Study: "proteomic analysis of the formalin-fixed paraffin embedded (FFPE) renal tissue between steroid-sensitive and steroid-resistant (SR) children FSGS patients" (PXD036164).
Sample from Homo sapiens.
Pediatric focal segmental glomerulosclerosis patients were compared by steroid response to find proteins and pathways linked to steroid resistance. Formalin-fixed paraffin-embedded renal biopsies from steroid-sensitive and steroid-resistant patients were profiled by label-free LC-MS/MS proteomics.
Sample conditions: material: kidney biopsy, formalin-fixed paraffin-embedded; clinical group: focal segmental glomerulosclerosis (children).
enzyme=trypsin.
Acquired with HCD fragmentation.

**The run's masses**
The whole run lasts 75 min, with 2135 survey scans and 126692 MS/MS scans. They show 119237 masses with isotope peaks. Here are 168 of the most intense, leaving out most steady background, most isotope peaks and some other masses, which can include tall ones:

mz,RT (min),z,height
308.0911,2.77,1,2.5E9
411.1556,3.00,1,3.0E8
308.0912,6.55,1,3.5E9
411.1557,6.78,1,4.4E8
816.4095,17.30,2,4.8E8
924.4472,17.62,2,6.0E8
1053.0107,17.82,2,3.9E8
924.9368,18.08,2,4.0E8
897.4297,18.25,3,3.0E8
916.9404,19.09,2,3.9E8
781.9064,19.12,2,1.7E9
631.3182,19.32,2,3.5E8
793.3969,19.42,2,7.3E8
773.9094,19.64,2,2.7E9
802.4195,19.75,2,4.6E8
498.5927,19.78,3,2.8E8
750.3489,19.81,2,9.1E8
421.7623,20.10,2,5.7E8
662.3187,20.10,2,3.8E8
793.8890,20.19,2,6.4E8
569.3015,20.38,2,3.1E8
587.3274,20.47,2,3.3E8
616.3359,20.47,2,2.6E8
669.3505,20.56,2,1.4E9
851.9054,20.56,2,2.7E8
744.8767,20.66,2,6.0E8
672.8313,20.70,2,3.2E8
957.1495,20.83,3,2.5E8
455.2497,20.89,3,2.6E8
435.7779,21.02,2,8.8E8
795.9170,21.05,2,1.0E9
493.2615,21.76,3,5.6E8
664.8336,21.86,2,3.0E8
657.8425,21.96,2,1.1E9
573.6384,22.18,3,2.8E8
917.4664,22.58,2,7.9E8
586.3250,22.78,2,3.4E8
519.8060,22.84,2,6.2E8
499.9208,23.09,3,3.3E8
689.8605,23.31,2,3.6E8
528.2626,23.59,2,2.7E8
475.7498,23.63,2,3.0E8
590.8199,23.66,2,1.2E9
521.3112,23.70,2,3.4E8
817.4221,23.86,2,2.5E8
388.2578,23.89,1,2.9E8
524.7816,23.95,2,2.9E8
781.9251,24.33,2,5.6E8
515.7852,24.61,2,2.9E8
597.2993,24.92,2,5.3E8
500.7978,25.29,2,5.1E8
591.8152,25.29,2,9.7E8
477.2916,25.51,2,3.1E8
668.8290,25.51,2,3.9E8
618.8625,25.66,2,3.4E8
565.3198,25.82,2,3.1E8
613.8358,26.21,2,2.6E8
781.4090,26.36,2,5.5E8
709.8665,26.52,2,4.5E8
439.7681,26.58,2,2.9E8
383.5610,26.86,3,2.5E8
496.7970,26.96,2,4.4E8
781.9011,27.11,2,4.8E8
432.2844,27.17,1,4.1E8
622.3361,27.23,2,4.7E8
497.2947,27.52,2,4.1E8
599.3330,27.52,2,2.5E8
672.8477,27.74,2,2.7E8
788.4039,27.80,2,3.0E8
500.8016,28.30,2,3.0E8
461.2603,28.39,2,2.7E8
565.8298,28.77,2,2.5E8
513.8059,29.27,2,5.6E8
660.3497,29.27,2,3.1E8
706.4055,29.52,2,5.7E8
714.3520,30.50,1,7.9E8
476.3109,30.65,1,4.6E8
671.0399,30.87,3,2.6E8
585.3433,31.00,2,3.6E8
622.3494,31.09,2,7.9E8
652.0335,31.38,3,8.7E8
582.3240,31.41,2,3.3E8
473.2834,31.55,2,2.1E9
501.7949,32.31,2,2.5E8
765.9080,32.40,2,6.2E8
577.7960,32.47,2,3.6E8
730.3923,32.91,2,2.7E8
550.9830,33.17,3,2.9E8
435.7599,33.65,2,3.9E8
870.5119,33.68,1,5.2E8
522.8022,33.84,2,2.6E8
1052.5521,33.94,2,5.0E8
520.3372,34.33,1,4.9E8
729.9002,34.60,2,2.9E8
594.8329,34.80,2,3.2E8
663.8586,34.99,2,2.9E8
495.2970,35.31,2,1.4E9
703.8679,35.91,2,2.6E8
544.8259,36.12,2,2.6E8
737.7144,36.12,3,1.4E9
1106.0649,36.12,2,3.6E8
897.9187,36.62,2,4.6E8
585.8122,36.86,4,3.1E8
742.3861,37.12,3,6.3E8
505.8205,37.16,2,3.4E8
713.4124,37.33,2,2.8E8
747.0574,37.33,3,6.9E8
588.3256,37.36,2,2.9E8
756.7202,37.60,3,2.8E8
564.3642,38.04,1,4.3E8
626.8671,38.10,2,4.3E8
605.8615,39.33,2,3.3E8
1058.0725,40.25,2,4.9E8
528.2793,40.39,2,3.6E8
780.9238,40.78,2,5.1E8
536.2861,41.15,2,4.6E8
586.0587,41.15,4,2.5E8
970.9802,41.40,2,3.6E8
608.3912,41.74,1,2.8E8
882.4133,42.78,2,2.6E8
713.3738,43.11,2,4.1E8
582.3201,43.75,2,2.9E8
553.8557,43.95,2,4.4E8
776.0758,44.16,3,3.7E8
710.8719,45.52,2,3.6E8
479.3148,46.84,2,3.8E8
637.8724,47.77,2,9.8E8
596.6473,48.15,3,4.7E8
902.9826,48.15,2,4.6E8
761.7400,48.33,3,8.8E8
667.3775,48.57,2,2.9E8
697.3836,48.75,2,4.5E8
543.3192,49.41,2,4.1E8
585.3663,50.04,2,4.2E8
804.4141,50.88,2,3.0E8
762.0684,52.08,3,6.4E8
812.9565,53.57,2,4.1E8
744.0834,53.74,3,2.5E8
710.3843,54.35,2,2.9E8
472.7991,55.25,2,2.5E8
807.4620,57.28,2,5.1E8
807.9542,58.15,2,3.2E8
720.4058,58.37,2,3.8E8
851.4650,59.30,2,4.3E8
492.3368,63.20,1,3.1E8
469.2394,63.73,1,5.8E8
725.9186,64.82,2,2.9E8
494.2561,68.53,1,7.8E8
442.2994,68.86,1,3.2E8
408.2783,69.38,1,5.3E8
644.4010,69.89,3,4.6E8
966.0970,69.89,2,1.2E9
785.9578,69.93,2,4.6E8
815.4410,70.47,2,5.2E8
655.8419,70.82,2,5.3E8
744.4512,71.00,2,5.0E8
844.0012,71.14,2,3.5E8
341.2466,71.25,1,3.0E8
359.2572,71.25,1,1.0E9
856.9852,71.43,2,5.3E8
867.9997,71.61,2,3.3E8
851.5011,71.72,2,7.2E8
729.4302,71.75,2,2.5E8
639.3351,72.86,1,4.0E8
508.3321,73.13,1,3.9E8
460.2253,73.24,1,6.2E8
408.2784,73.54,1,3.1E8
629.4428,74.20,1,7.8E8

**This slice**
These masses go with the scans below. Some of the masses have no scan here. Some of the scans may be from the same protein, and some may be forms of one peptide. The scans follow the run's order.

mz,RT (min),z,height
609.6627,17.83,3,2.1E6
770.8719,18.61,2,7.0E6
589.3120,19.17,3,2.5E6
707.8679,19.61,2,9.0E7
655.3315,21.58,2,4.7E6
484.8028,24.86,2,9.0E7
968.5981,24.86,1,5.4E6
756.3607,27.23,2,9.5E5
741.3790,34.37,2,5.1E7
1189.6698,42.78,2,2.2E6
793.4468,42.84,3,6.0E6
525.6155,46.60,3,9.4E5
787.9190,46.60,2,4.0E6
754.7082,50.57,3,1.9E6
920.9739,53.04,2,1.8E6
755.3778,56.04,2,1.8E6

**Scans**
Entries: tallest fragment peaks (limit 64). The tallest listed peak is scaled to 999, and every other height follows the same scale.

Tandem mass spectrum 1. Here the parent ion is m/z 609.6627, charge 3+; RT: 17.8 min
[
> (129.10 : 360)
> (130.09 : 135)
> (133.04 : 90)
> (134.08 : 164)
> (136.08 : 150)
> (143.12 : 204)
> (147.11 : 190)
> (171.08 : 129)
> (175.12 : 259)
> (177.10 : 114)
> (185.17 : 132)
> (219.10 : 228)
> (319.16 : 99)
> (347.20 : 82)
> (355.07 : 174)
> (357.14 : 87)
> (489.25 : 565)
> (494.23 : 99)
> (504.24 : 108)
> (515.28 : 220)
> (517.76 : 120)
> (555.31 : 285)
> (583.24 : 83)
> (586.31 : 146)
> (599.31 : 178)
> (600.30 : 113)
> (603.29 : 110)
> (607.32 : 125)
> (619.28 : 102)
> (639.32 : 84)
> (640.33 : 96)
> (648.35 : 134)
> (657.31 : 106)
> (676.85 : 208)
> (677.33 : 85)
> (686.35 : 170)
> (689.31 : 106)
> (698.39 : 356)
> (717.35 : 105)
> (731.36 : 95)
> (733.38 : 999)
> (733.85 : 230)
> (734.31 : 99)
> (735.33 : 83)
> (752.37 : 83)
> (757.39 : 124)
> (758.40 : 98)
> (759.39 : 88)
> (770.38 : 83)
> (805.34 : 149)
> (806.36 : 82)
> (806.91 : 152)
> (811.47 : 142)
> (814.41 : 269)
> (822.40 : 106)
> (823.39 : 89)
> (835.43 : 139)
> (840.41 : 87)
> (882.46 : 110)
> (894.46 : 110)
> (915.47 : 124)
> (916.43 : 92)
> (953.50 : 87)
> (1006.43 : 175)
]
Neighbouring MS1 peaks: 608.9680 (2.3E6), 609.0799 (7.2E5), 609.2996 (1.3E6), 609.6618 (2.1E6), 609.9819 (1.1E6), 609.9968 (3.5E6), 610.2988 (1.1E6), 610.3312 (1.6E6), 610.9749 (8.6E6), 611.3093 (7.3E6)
Assignments: y1 = 147.11, y3 = 319.16, y5 = 515.28, y7 = 686.35, y8 = 757.39, y9 = 814.41, y10 = 915.47, b6 = 599.31, b7 = 698.39, b8 = 811.47, y1-H2O = 129.10, y1-NH3 = 130.09
Shortlist:
#1 AAQK(me)ADVLTTGAGNPVGDK [65%]
#2 AAQKAD(me)VLTTGAGNPVGDK [20%]
The fragments leave the site open.

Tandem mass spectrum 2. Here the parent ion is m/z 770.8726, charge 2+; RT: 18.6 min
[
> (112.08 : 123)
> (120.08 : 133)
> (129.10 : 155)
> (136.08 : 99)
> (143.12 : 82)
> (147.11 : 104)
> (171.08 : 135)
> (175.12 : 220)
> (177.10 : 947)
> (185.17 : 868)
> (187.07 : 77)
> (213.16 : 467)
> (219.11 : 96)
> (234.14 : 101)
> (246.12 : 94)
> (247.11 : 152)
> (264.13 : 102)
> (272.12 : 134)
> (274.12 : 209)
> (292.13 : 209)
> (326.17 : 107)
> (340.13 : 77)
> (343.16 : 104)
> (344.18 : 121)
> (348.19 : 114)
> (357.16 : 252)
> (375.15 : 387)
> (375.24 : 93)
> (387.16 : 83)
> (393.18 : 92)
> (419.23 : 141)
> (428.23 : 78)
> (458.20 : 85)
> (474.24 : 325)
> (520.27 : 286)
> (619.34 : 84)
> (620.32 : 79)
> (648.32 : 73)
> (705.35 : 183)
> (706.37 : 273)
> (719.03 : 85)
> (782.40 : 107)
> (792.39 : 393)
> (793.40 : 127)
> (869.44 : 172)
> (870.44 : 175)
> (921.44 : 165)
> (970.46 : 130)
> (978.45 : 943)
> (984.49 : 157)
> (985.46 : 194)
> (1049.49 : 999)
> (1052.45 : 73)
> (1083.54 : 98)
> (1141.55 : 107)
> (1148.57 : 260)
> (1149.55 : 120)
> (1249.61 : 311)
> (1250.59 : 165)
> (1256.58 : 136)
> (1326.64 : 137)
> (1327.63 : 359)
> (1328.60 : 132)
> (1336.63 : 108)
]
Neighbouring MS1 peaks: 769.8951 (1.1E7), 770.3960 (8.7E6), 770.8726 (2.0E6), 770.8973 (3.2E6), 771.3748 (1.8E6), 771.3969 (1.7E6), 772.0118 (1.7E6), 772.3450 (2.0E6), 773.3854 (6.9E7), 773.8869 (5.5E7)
Assignments: y1 = 175.12, y3 = 375.24, y7 = 705.35, y8 = 792.39, y9 = 921.44, y10 = 978.45, y11 = 1049.49, y12 = 1148.57, y13 = 1249.61, y14 = 1336.63, b2 = 292.13, b3 = 393.18, y7-H2O²⁺ = 344.18, b2-H2O = 274.12, b4-H2O = 474.24, a1 = 177.10, a2 = 264.13, internal GE = 187.07, internal SADT = 375.15, immonium F = 120.08
Shortlist:
#1 (cam)-FSTVAGESGSADTVR [75%]

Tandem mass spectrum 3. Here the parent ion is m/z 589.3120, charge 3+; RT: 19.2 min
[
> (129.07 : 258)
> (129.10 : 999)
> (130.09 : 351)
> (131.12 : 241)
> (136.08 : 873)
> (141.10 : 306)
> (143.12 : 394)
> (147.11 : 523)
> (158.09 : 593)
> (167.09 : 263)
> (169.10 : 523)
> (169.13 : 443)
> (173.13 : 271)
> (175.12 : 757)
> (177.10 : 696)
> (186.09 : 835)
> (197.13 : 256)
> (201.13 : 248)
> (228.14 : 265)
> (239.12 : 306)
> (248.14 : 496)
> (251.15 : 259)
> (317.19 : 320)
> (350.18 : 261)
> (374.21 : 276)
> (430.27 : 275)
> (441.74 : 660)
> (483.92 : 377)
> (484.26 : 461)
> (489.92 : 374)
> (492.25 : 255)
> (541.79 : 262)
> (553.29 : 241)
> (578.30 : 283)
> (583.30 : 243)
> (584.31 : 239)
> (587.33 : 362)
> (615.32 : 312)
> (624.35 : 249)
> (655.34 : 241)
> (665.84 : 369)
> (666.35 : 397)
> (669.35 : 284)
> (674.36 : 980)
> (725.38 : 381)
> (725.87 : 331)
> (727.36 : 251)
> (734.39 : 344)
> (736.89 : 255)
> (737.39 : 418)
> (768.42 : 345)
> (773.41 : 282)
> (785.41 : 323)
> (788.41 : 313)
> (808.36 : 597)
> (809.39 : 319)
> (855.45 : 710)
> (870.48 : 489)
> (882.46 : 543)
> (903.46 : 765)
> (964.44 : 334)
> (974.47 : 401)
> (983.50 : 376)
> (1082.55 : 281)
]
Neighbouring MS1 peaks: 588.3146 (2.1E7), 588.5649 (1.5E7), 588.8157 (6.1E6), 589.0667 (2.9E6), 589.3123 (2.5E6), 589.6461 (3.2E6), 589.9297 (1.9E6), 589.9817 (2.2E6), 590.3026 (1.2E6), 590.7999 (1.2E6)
Assignments: y1 = 175.12, y3 = 317.19, y4 = 430.27, y5 = 624.35, y7 = 768.42, y8 = 855.45, y9 = 983.50, y9²⁺ = 492.25, y10 = 1082.55, y10²⁺ = 541.79, y11²⁺ = 615.32, y12²⁺ = 665.84, y13²⁺ = 734.39, b2 = 186.09, y13-H2O²⁺ = 725.38, y13-NH3²⁺ = 725.87, a2 = 158.09, p-H2O³⁺ = 583.30, y12²⁺ 13C = 666.35
Shortlist:
#1 NAIHTFVQSGSH(cam)LAAR [90%]

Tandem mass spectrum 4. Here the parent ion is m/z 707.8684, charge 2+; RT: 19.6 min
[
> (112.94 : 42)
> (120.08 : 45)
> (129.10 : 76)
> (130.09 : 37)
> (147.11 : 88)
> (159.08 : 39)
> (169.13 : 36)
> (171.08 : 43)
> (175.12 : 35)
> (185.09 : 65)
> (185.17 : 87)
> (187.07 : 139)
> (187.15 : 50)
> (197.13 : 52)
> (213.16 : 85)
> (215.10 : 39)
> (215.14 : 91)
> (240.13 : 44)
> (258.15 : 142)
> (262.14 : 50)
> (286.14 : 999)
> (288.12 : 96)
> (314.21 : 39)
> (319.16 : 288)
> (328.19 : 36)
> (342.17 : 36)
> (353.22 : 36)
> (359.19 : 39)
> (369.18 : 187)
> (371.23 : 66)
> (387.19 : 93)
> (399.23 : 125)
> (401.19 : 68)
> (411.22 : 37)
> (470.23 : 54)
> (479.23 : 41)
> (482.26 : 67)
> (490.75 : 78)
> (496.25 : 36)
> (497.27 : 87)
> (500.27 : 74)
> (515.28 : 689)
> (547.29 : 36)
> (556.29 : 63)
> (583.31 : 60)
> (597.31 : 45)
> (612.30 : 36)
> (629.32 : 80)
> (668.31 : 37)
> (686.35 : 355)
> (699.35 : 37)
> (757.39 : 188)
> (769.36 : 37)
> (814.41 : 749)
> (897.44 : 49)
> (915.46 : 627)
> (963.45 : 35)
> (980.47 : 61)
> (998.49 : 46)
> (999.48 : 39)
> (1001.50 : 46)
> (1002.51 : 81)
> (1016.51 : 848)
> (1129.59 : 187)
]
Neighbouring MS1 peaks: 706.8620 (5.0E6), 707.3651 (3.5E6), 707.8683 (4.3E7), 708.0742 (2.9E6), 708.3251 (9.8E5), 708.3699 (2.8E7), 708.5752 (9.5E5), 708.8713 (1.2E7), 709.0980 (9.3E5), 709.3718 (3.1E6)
Assignments: y1 = 147.11, y2 = 262.14, y3 = 319.16, y5 = 515.28, y6 = 629.32, y7 = 686.35, y8 = 757.39, y9 = 814.41, y10 = 915.46, y11 = 1016.51, y12 = 1129.59, b2 = 187.07, b3 = 286.14, b4 = 399.23, b5 = 500.27, y1-H2O = 129.10, y1-NH3 = 130.09, y5-H2O = 497.27, y6-NH3 = 612.30, y10-H2O = 897.44, y11-H2O = 998.49, y11-NH3 = 999.48, y12-H2O²⁺ = 556.29, b5-H2O = 482.26, b6-H2O = 583.31, b11-NH3 = 980.47, a2 = 159.08, a3 = 258.15, a4 = 371.23, p-NH3²⁺ = 699.35, internal PV-CO = 169.13, internal VL-CO = 185.17, internal PV = 197.13, internal VL = 213.16, internal DV = 215.10, internal VLT = 314.21, internal DVL = 328.19, internal PVGD = 369.18
Shortlist:
#1 ADVLTTGAGNPVGDK [99%]

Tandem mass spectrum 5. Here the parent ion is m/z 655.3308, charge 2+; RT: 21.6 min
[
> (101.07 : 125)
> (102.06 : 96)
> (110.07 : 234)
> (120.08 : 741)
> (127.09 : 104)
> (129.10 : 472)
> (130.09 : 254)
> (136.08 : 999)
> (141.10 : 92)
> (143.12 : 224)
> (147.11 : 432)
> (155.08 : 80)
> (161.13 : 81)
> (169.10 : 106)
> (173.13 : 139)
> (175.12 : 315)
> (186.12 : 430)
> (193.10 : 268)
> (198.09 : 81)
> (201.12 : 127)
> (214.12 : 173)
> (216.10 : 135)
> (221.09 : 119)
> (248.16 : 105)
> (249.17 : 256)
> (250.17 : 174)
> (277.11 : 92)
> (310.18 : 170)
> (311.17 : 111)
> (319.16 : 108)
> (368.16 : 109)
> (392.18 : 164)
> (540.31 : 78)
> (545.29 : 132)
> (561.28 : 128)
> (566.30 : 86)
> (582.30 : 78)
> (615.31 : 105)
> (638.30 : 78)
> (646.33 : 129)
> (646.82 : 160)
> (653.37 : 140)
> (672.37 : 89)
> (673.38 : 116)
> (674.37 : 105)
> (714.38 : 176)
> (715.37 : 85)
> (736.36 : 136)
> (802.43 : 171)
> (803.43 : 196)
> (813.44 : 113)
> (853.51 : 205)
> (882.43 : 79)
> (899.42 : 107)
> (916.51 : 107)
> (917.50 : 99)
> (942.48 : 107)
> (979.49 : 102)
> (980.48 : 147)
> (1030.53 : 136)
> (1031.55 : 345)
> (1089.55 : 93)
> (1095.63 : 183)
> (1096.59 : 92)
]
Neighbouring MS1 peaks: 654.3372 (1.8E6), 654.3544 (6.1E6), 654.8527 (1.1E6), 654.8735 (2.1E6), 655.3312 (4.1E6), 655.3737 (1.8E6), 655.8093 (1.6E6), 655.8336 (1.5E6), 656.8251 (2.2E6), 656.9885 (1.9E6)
Assignments: y1 = 147.11, y2 = 248.16, y6 = 714.38, y7 = 813.44, y8 = 942.48, y9 = 1089.55, y9²⁺ = 545.29, b2 = 221.09, b3 = 368.16, y1-H2O = 129.10, y1-NH3 = 130.09, a2 = 193.10, p-H2O²⁺ = 646.33, p-NH3²⁺ = 646.82, immonium E = 102.06, immonium H = 110.07, immonium F = 120.08, immonium Y = 136.08
Shortlist:
#1 GYFEVTHDITK [99%]

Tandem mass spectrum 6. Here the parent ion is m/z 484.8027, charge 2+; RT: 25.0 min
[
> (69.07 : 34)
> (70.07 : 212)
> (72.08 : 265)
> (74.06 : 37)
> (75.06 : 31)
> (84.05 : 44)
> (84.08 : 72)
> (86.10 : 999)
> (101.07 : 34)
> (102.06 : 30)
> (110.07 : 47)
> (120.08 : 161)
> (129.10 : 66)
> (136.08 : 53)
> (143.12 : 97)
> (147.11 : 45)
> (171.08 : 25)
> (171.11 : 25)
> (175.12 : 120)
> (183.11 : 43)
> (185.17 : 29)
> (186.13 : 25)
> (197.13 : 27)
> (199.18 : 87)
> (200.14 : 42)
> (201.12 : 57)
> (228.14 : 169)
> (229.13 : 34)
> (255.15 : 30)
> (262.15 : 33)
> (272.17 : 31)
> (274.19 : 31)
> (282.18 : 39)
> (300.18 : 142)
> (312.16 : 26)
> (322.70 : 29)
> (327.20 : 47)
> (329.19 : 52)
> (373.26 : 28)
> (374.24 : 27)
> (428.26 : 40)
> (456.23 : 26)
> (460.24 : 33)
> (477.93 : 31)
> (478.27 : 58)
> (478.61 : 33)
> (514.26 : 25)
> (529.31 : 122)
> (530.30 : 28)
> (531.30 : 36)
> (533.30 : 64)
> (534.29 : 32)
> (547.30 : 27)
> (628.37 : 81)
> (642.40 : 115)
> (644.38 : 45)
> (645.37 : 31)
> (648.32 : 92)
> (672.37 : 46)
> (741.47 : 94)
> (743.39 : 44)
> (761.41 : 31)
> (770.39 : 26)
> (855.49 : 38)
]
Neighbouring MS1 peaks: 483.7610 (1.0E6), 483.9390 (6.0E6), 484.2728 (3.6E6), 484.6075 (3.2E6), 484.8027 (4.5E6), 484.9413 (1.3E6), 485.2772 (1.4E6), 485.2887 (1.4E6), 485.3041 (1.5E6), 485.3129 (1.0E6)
Assignments: y1 = 175.12, y2 = 272.17, y3 = 329.19, y4 = 428.26, y5 = 529.31, y6 = 642.40, y7 = 741.47, y8 = 855.49, b2 = 228.14, b3 = 327.20, y2-NH3 = 255.15, y3-NH3 = 312.16, a2 = 200.14, internal TV-H2O = 183.11, internal TV = 201.12, immonium P = 70.07, immonium V = 72.08, immonium T = 74.06, immonium L/I = 86.10
Shortlist:
#1 LNVITVGPR [99%]

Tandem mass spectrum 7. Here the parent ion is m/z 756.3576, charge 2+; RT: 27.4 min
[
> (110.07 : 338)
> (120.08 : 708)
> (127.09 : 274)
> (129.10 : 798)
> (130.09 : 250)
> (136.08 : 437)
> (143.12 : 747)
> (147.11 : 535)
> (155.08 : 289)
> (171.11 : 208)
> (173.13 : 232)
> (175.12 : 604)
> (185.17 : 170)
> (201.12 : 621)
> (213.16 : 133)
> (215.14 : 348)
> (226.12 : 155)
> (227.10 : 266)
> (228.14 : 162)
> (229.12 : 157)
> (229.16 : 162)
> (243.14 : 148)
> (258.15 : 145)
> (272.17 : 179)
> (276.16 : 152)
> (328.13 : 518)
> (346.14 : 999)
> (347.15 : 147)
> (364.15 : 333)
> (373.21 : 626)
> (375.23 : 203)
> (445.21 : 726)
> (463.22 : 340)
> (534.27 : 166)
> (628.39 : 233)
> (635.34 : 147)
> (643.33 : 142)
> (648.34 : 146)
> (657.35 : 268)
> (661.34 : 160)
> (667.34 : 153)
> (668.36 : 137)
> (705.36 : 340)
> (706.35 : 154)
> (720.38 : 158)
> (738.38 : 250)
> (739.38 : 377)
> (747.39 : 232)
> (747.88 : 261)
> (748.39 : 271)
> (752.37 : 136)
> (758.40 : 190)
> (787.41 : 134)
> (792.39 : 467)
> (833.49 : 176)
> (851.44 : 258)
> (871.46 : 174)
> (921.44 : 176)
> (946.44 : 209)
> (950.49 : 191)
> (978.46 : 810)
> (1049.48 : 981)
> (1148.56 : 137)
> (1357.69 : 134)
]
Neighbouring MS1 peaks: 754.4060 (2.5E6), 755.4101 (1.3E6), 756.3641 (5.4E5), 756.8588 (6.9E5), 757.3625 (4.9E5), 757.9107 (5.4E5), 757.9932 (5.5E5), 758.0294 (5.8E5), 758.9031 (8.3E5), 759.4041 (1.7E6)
Assignments: y1 = 175.12, y3 = 375.23, y6 = 648.34, y7 = 705.36, y8 = 792.39, y9 = 921.44, y10 = 978.46, y11 = 1049.48, y12 = 1148.56, b3 = 364.15, b4 = 463.22, b5 = 534.27, b3-H2O = 346.14, b4-H2O = 445.21, internal VAG = 228.14, immonium F = 120.08
Shortlist:
#1 (fo)-FSTVAGESGSADTVR [85%]

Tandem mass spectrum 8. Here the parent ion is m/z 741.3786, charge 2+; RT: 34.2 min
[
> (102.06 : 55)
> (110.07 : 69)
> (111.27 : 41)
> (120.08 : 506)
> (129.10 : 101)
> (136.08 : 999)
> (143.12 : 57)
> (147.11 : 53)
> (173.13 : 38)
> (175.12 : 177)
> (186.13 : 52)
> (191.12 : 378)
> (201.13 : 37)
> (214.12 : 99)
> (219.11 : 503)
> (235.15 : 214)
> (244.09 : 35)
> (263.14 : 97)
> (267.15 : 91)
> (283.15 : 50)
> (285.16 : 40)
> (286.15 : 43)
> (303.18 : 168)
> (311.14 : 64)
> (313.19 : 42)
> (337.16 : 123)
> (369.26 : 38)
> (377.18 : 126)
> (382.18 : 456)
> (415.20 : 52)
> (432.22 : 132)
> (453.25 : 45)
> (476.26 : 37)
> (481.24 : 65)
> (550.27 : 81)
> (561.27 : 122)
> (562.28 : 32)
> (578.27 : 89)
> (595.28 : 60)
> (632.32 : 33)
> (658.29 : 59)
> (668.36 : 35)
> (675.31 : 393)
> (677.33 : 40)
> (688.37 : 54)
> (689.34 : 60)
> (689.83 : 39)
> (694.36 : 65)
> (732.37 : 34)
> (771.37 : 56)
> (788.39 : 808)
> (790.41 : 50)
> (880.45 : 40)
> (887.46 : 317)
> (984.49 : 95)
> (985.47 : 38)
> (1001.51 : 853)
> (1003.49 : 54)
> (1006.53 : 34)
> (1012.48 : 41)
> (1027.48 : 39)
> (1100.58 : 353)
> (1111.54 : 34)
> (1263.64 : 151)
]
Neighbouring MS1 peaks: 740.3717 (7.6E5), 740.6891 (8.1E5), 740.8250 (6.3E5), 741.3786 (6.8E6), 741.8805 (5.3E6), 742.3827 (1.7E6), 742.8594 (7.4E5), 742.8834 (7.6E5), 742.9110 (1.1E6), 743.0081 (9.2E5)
Assignments: y1 = 175.12, y2 = 303.18, y3 = 432.22, y4 = 561.27, y5 = 675.31, y6 = 788.39, y7 = 887.46, y8 = 1001.51, y9 = 1100.58, y10 = 1263.64, b2 = 219.11, b3 = 382.18, b4 = 481.24, b6 = 694.36, y2-NH3 = 286.15, y5-NH3 = 658.29, y6-NH3 = 771.37, y8-NH3 = 984.49, b6-NH3 = 677.33, b7-NH3 = 790.41, a2 = 191.12, a4 = 453.25, p-H2O²⁺ = 732.37, internal VN-CO = 186.13, internal VN = 214.12, internal YV-CO = 235.15, internal NE = 244.09, internal YV = 263.14, internal FY-CO = 283.15, internal FY = 311.14, internal VNV = 313.19, internal YVN = 377.18, internal YVNV = 476.26, immonium E = 102.06, immonium F = 120.08, immonium Y = 136.08
Shortlist:
#1 AFYVNVLNEEQR [99%]

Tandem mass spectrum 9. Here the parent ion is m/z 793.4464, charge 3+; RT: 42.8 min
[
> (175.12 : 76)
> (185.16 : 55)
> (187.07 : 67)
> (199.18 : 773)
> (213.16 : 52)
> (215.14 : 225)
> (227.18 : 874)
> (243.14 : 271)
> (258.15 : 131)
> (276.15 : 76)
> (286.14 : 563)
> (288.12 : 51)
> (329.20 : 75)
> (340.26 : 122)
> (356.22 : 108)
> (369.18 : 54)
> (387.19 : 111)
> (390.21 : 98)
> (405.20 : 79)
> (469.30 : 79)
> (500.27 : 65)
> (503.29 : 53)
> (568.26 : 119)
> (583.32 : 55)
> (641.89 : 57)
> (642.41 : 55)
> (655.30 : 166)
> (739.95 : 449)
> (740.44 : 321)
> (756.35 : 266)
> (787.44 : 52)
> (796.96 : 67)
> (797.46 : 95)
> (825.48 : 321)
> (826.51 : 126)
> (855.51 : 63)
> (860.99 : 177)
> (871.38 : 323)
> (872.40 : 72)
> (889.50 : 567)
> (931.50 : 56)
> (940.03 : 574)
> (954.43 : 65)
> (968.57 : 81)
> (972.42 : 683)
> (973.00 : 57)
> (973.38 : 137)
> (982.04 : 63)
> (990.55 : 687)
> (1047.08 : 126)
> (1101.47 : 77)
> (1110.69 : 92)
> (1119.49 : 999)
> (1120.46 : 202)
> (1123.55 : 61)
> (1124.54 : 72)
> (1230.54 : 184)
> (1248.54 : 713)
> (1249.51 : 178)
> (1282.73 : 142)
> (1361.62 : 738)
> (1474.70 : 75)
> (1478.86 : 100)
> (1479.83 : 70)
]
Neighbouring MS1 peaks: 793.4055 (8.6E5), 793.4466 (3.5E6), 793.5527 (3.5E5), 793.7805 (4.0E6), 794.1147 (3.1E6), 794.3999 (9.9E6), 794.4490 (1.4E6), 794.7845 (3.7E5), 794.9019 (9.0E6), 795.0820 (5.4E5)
Relative to scan 4, this peptide measures about 963.60 Da heavier. Shared peaks include that scan's b2, b3 and b5. Shifted by that mass: scan 4's y1 to 1110.69 (y10 here), y5 to 1478.86 (y14 here).
Assignments: y1 = 175.12, y3 = 329.20, y8 = 855.51, y9 = 968.57, y10 = 1110.69, y12 = 1282.73, y12²⁺ = 641.89, y14 = 1478.86, y14²⁺ = 739.95, y15²⁺ = 796.96, y16²⁺ = 825.48, y17²⁺ = 860.99, y18²⁺ = 889.50, y19²⁺ = 940.03, y20²⁺ = 990.55, y21²⁺ = 1047.08, b2 = 187.07, b3 = 286.14, b5 = 500.27, y19-NH3²⁺ = 931.50, y20-NH3²⁺ = 982.04, b6-H2O = 583.32, a3 = 258.15, p-H2O³⁺ = 787.44, internal PVGD = 369.18, y15²⁺ 13C = 797.46
Shortlist:
#1 ADVLTTGAGNPVGDK(me)LNVITVGPR [80%]
#2 ADVLTTGAGNPVGD(me)KLNVITVGPR [5%]
The fragments leave the site open.

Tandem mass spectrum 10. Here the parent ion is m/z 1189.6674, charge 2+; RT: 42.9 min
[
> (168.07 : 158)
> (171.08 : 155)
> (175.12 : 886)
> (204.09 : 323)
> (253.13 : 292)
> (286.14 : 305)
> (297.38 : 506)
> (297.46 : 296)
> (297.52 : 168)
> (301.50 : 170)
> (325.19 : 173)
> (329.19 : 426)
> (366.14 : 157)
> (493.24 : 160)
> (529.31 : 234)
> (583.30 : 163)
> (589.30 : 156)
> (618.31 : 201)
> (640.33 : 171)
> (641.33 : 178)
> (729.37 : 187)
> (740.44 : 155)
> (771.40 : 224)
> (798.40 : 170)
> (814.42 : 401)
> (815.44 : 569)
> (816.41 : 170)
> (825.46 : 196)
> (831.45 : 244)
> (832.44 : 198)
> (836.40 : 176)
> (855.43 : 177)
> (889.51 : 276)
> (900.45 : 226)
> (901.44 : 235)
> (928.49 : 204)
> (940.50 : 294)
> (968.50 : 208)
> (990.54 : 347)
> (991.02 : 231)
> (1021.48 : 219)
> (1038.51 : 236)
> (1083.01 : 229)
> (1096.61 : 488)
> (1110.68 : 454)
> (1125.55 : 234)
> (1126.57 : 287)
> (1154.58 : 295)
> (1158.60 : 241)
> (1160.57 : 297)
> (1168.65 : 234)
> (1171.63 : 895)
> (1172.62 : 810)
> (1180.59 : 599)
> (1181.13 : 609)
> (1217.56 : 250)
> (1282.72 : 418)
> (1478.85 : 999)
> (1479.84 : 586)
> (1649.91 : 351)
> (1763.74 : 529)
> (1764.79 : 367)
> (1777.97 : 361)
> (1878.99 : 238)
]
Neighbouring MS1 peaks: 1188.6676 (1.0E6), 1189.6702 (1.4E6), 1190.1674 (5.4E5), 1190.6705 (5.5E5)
Assignments: no ion series assigned
Shortlist: no confident match

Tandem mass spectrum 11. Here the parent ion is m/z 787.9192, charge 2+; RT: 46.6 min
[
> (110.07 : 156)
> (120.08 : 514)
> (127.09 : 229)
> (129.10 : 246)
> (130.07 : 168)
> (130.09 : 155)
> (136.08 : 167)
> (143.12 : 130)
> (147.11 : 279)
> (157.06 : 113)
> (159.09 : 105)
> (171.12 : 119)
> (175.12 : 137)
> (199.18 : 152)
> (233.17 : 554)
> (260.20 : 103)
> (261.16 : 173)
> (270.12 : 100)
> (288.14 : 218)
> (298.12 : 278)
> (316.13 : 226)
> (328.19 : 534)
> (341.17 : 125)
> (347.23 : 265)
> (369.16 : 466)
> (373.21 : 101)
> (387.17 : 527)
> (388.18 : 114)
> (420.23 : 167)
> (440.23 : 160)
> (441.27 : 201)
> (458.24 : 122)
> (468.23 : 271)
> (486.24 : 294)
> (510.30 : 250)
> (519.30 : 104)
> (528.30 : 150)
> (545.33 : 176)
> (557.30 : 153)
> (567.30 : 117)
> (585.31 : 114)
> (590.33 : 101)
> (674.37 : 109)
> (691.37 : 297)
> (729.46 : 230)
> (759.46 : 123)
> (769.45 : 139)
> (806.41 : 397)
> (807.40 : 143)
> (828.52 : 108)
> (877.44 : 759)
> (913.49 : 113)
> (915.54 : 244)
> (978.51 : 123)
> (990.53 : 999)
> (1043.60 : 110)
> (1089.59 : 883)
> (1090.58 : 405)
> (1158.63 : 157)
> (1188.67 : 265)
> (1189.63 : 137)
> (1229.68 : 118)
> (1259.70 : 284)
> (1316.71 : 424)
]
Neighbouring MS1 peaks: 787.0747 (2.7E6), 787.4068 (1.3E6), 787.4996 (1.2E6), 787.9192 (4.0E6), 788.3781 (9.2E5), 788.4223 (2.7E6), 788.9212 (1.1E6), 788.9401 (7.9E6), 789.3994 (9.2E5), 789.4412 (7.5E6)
Assignments: y1 = 175.12, y4 = 420.23, y5 = 519.30, y6 = 590.33, y7 = 691.37, y8 = 806.41, y9 = 877.44, y10 = 990.53, y11 = 1089.59, y12 = 1188.67, y13 = 1259.70, b2 = 316.13, b3 = 387.17, b4 = 486.24, b5 = 585.31, b2-H2O = 298.12, b3-H2O = 369.16, b4-H2O = 468.23, b5-H2O = 567.30, a2 = 288.14, internal AV-CO = 143.12, internal AV = 171.12, internal TAVT = 373.21, immonium W = 159.09
Shortlist:
#1 EWAVVLADTAVTSGR [99%]

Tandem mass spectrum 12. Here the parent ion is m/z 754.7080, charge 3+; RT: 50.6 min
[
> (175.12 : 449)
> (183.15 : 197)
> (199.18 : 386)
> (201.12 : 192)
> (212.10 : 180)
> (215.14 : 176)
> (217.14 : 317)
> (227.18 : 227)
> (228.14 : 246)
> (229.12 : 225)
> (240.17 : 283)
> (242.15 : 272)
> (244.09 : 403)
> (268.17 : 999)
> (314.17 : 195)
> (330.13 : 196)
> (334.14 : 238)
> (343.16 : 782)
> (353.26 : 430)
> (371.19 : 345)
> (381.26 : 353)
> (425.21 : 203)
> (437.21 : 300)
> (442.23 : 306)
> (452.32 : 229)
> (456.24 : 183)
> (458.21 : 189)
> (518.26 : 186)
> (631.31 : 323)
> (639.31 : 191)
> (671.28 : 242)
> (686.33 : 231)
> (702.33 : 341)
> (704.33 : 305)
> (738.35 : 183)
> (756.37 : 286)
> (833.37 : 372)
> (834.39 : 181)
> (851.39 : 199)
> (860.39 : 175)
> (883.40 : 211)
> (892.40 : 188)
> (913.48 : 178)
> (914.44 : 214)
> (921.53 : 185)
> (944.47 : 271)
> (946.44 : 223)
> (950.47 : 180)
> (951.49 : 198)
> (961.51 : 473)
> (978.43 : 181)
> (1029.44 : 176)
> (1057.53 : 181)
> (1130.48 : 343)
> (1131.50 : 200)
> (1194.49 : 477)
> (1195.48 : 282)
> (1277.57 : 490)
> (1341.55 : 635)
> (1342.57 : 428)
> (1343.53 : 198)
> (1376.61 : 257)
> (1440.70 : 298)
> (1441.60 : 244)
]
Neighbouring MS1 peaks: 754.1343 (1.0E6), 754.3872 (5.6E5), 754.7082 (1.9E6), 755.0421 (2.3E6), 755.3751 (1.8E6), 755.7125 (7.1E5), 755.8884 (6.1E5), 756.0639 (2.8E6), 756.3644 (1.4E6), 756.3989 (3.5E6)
Assignments: y1 = 175.12, y3 = 437.21, y4 = 631.31, y5 = 702.33, y9 = 1194.49, y10 = 1341.55, y10²⁺ = 671.28, b3 = 268.17, b4 = 381.26, b9 = 921.53, y5-NH3²⁺ = 343.16, y8-CH4SO = 1029.44, y10-CH4SO = 1277.57, a3 = 240.17, internal DVV = 314.17, internal VQDV = 442.23
Shortlist:
#1 GPLLVQDVVFTDEM(ox)AH(cam)FDR [35%]

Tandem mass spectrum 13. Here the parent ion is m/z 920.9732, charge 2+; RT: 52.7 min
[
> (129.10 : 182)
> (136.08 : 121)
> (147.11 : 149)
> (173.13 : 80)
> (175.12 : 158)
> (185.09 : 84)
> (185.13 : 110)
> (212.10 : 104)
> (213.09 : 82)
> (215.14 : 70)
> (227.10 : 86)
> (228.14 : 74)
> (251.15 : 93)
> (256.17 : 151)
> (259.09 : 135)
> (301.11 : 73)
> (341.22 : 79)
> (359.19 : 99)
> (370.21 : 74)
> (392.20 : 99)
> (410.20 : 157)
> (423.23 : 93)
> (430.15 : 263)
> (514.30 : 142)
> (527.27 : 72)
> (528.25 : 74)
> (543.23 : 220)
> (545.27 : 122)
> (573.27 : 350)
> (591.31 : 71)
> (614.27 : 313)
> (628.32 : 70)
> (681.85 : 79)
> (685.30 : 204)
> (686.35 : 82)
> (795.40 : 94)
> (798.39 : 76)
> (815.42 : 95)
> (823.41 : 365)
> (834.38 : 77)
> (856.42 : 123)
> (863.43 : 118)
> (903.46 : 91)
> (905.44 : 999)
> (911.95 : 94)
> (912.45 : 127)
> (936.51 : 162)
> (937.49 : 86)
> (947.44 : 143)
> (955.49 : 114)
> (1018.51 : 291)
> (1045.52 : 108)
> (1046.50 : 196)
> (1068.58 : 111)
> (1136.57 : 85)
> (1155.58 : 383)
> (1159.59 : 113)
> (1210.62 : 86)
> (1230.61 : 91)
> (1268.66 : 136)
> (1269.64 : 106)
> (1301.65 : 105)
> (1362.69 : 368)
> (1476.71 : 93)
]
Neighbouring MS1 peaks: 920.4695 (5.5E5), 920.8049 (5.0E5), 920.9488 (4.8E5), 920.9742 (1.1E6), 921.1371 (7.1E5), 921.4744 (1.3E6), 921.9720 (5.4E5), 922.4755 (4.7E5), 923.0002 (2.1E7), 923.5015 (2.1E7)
Assignments: y1 = 175.12, y7 = 905.44, y8 = 1018.51, y9 = 1155.58, y10 = 1268.66, b4 = 410.20, b5 = 573.27, b6 = 686.35, b7 = 823.41, b4-H2O = 392.20, a5 = 545.27, p-H2O²⁺ = 911.95, p-NH3²⁺ = 912.45, immonium Y = 136.08
Shortlist:
#1 (fo)-LGPNYLHIPVNC(cam)PYR [40%]

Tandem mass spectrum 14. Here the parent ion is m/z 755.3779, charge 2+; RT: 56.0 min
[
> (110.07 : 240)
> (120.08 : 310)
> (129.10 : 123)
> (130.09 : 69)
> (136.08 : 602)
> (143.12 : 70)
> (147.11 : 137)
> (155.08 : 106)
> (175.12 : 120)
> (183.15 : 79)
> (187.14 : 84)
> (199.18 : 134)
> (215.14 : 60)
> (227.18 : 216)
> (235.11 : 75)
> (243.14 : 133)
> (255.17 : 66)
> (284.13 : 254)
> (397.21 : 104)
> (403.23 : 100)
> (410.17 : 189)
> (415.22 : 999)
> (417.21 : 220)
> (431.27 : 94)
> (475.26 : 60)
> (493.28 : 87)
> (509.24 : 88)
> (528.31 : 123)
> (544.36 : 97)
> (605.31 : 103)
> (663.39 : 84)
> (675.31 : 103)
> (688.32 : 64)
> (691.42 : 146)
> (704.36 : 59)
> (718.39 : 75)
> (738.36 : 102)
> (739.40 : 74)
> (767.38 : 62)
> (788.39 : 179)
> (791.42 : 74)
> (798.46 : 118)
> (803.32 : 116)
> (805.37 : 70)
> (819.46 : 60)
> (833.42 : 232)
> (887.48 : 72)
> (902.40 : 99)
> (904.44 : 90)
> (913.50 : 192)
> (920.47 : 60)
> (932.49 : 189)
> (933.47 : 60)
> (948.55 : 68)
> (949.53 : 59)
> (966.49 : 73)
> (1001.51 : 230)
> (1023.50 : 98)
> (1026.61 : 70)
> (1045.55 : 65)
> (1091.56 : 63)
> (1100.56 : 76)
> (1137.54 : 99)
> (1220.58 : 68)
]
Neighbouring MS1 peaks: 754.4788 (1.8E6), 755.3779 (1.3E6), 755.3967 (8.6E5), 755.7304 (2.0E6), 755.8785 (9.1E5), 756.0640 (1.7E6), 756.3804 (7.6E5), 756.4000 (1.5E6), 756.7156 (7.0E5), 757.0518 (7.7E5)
Assignments: y1 = 175.12, y5 = 675.31, y6 = 788.39, y8 = 1001.51, y9 = 1100.56, b3 = 410.17, b4 = 509.24, immonium F = 120.08, immonium Y = 136.08
Shortlist:
#1 (fo)-AFYVNVLNEEQR [40%]

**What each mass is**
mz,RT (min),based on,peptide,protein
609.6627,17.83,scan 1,AAQK(me)ADVLTTGAGNPVGDK (site uncertain),CAT
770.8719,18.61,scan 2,(cam)-FSTVAGESGSADTVR (uncertain),"CAT, if the peptide is right"
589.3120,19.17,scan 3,NAIHTFVQSGSH(cam)LAAR,CAT
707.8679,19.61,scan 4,ADVLTTGAGNPVGDK,CAT
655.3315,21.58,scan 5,GYFEVTHDITK,CAT
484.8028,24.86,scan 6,LNVITVGPR,CAT
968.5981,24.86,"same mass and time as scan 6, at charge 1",LNVITVGPR,CAT
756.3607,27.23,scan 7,(fo)-FSTVAGESGSADTVR,CAT
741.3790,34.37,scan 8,AFYVNVLNEEQR,CAT
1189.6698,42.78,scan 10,unknown,-
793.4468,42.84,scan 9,ADVLTTGAGNPVGDK(me)LNVITVGPR (site uncertain),CAT
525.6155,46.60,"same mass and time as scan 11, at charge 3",EWAVVLADTAVTSGR,SPRYD4
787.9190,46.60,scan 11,EWAVVLADTAVTSGR,SPRYD4
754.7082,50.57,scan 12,GPLLVQDVVFTDEM(ox)AH(cam)FDR (only a guess),"CAT, if the peptide is right"
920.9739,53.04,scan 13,(fo)-LGPNYLHIPVNC(cam)PYR (only a guess),"CAT, if the peptide is right"
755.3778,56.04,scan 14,(fo)-AFYVNVLNEEQR (only a guess),"CAT, if the peptide is right"

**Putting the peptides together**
- Scans 1, 3, 4, 5, 6, 7, 8 and 9: 8 peptides of Catalase (CAT, P04040). These scans cover residues 20-47, 83-93, 113-127, 445-456 and 507-522 of its 527 residues. Scans 2, 12, 13 and 14 may belong here too.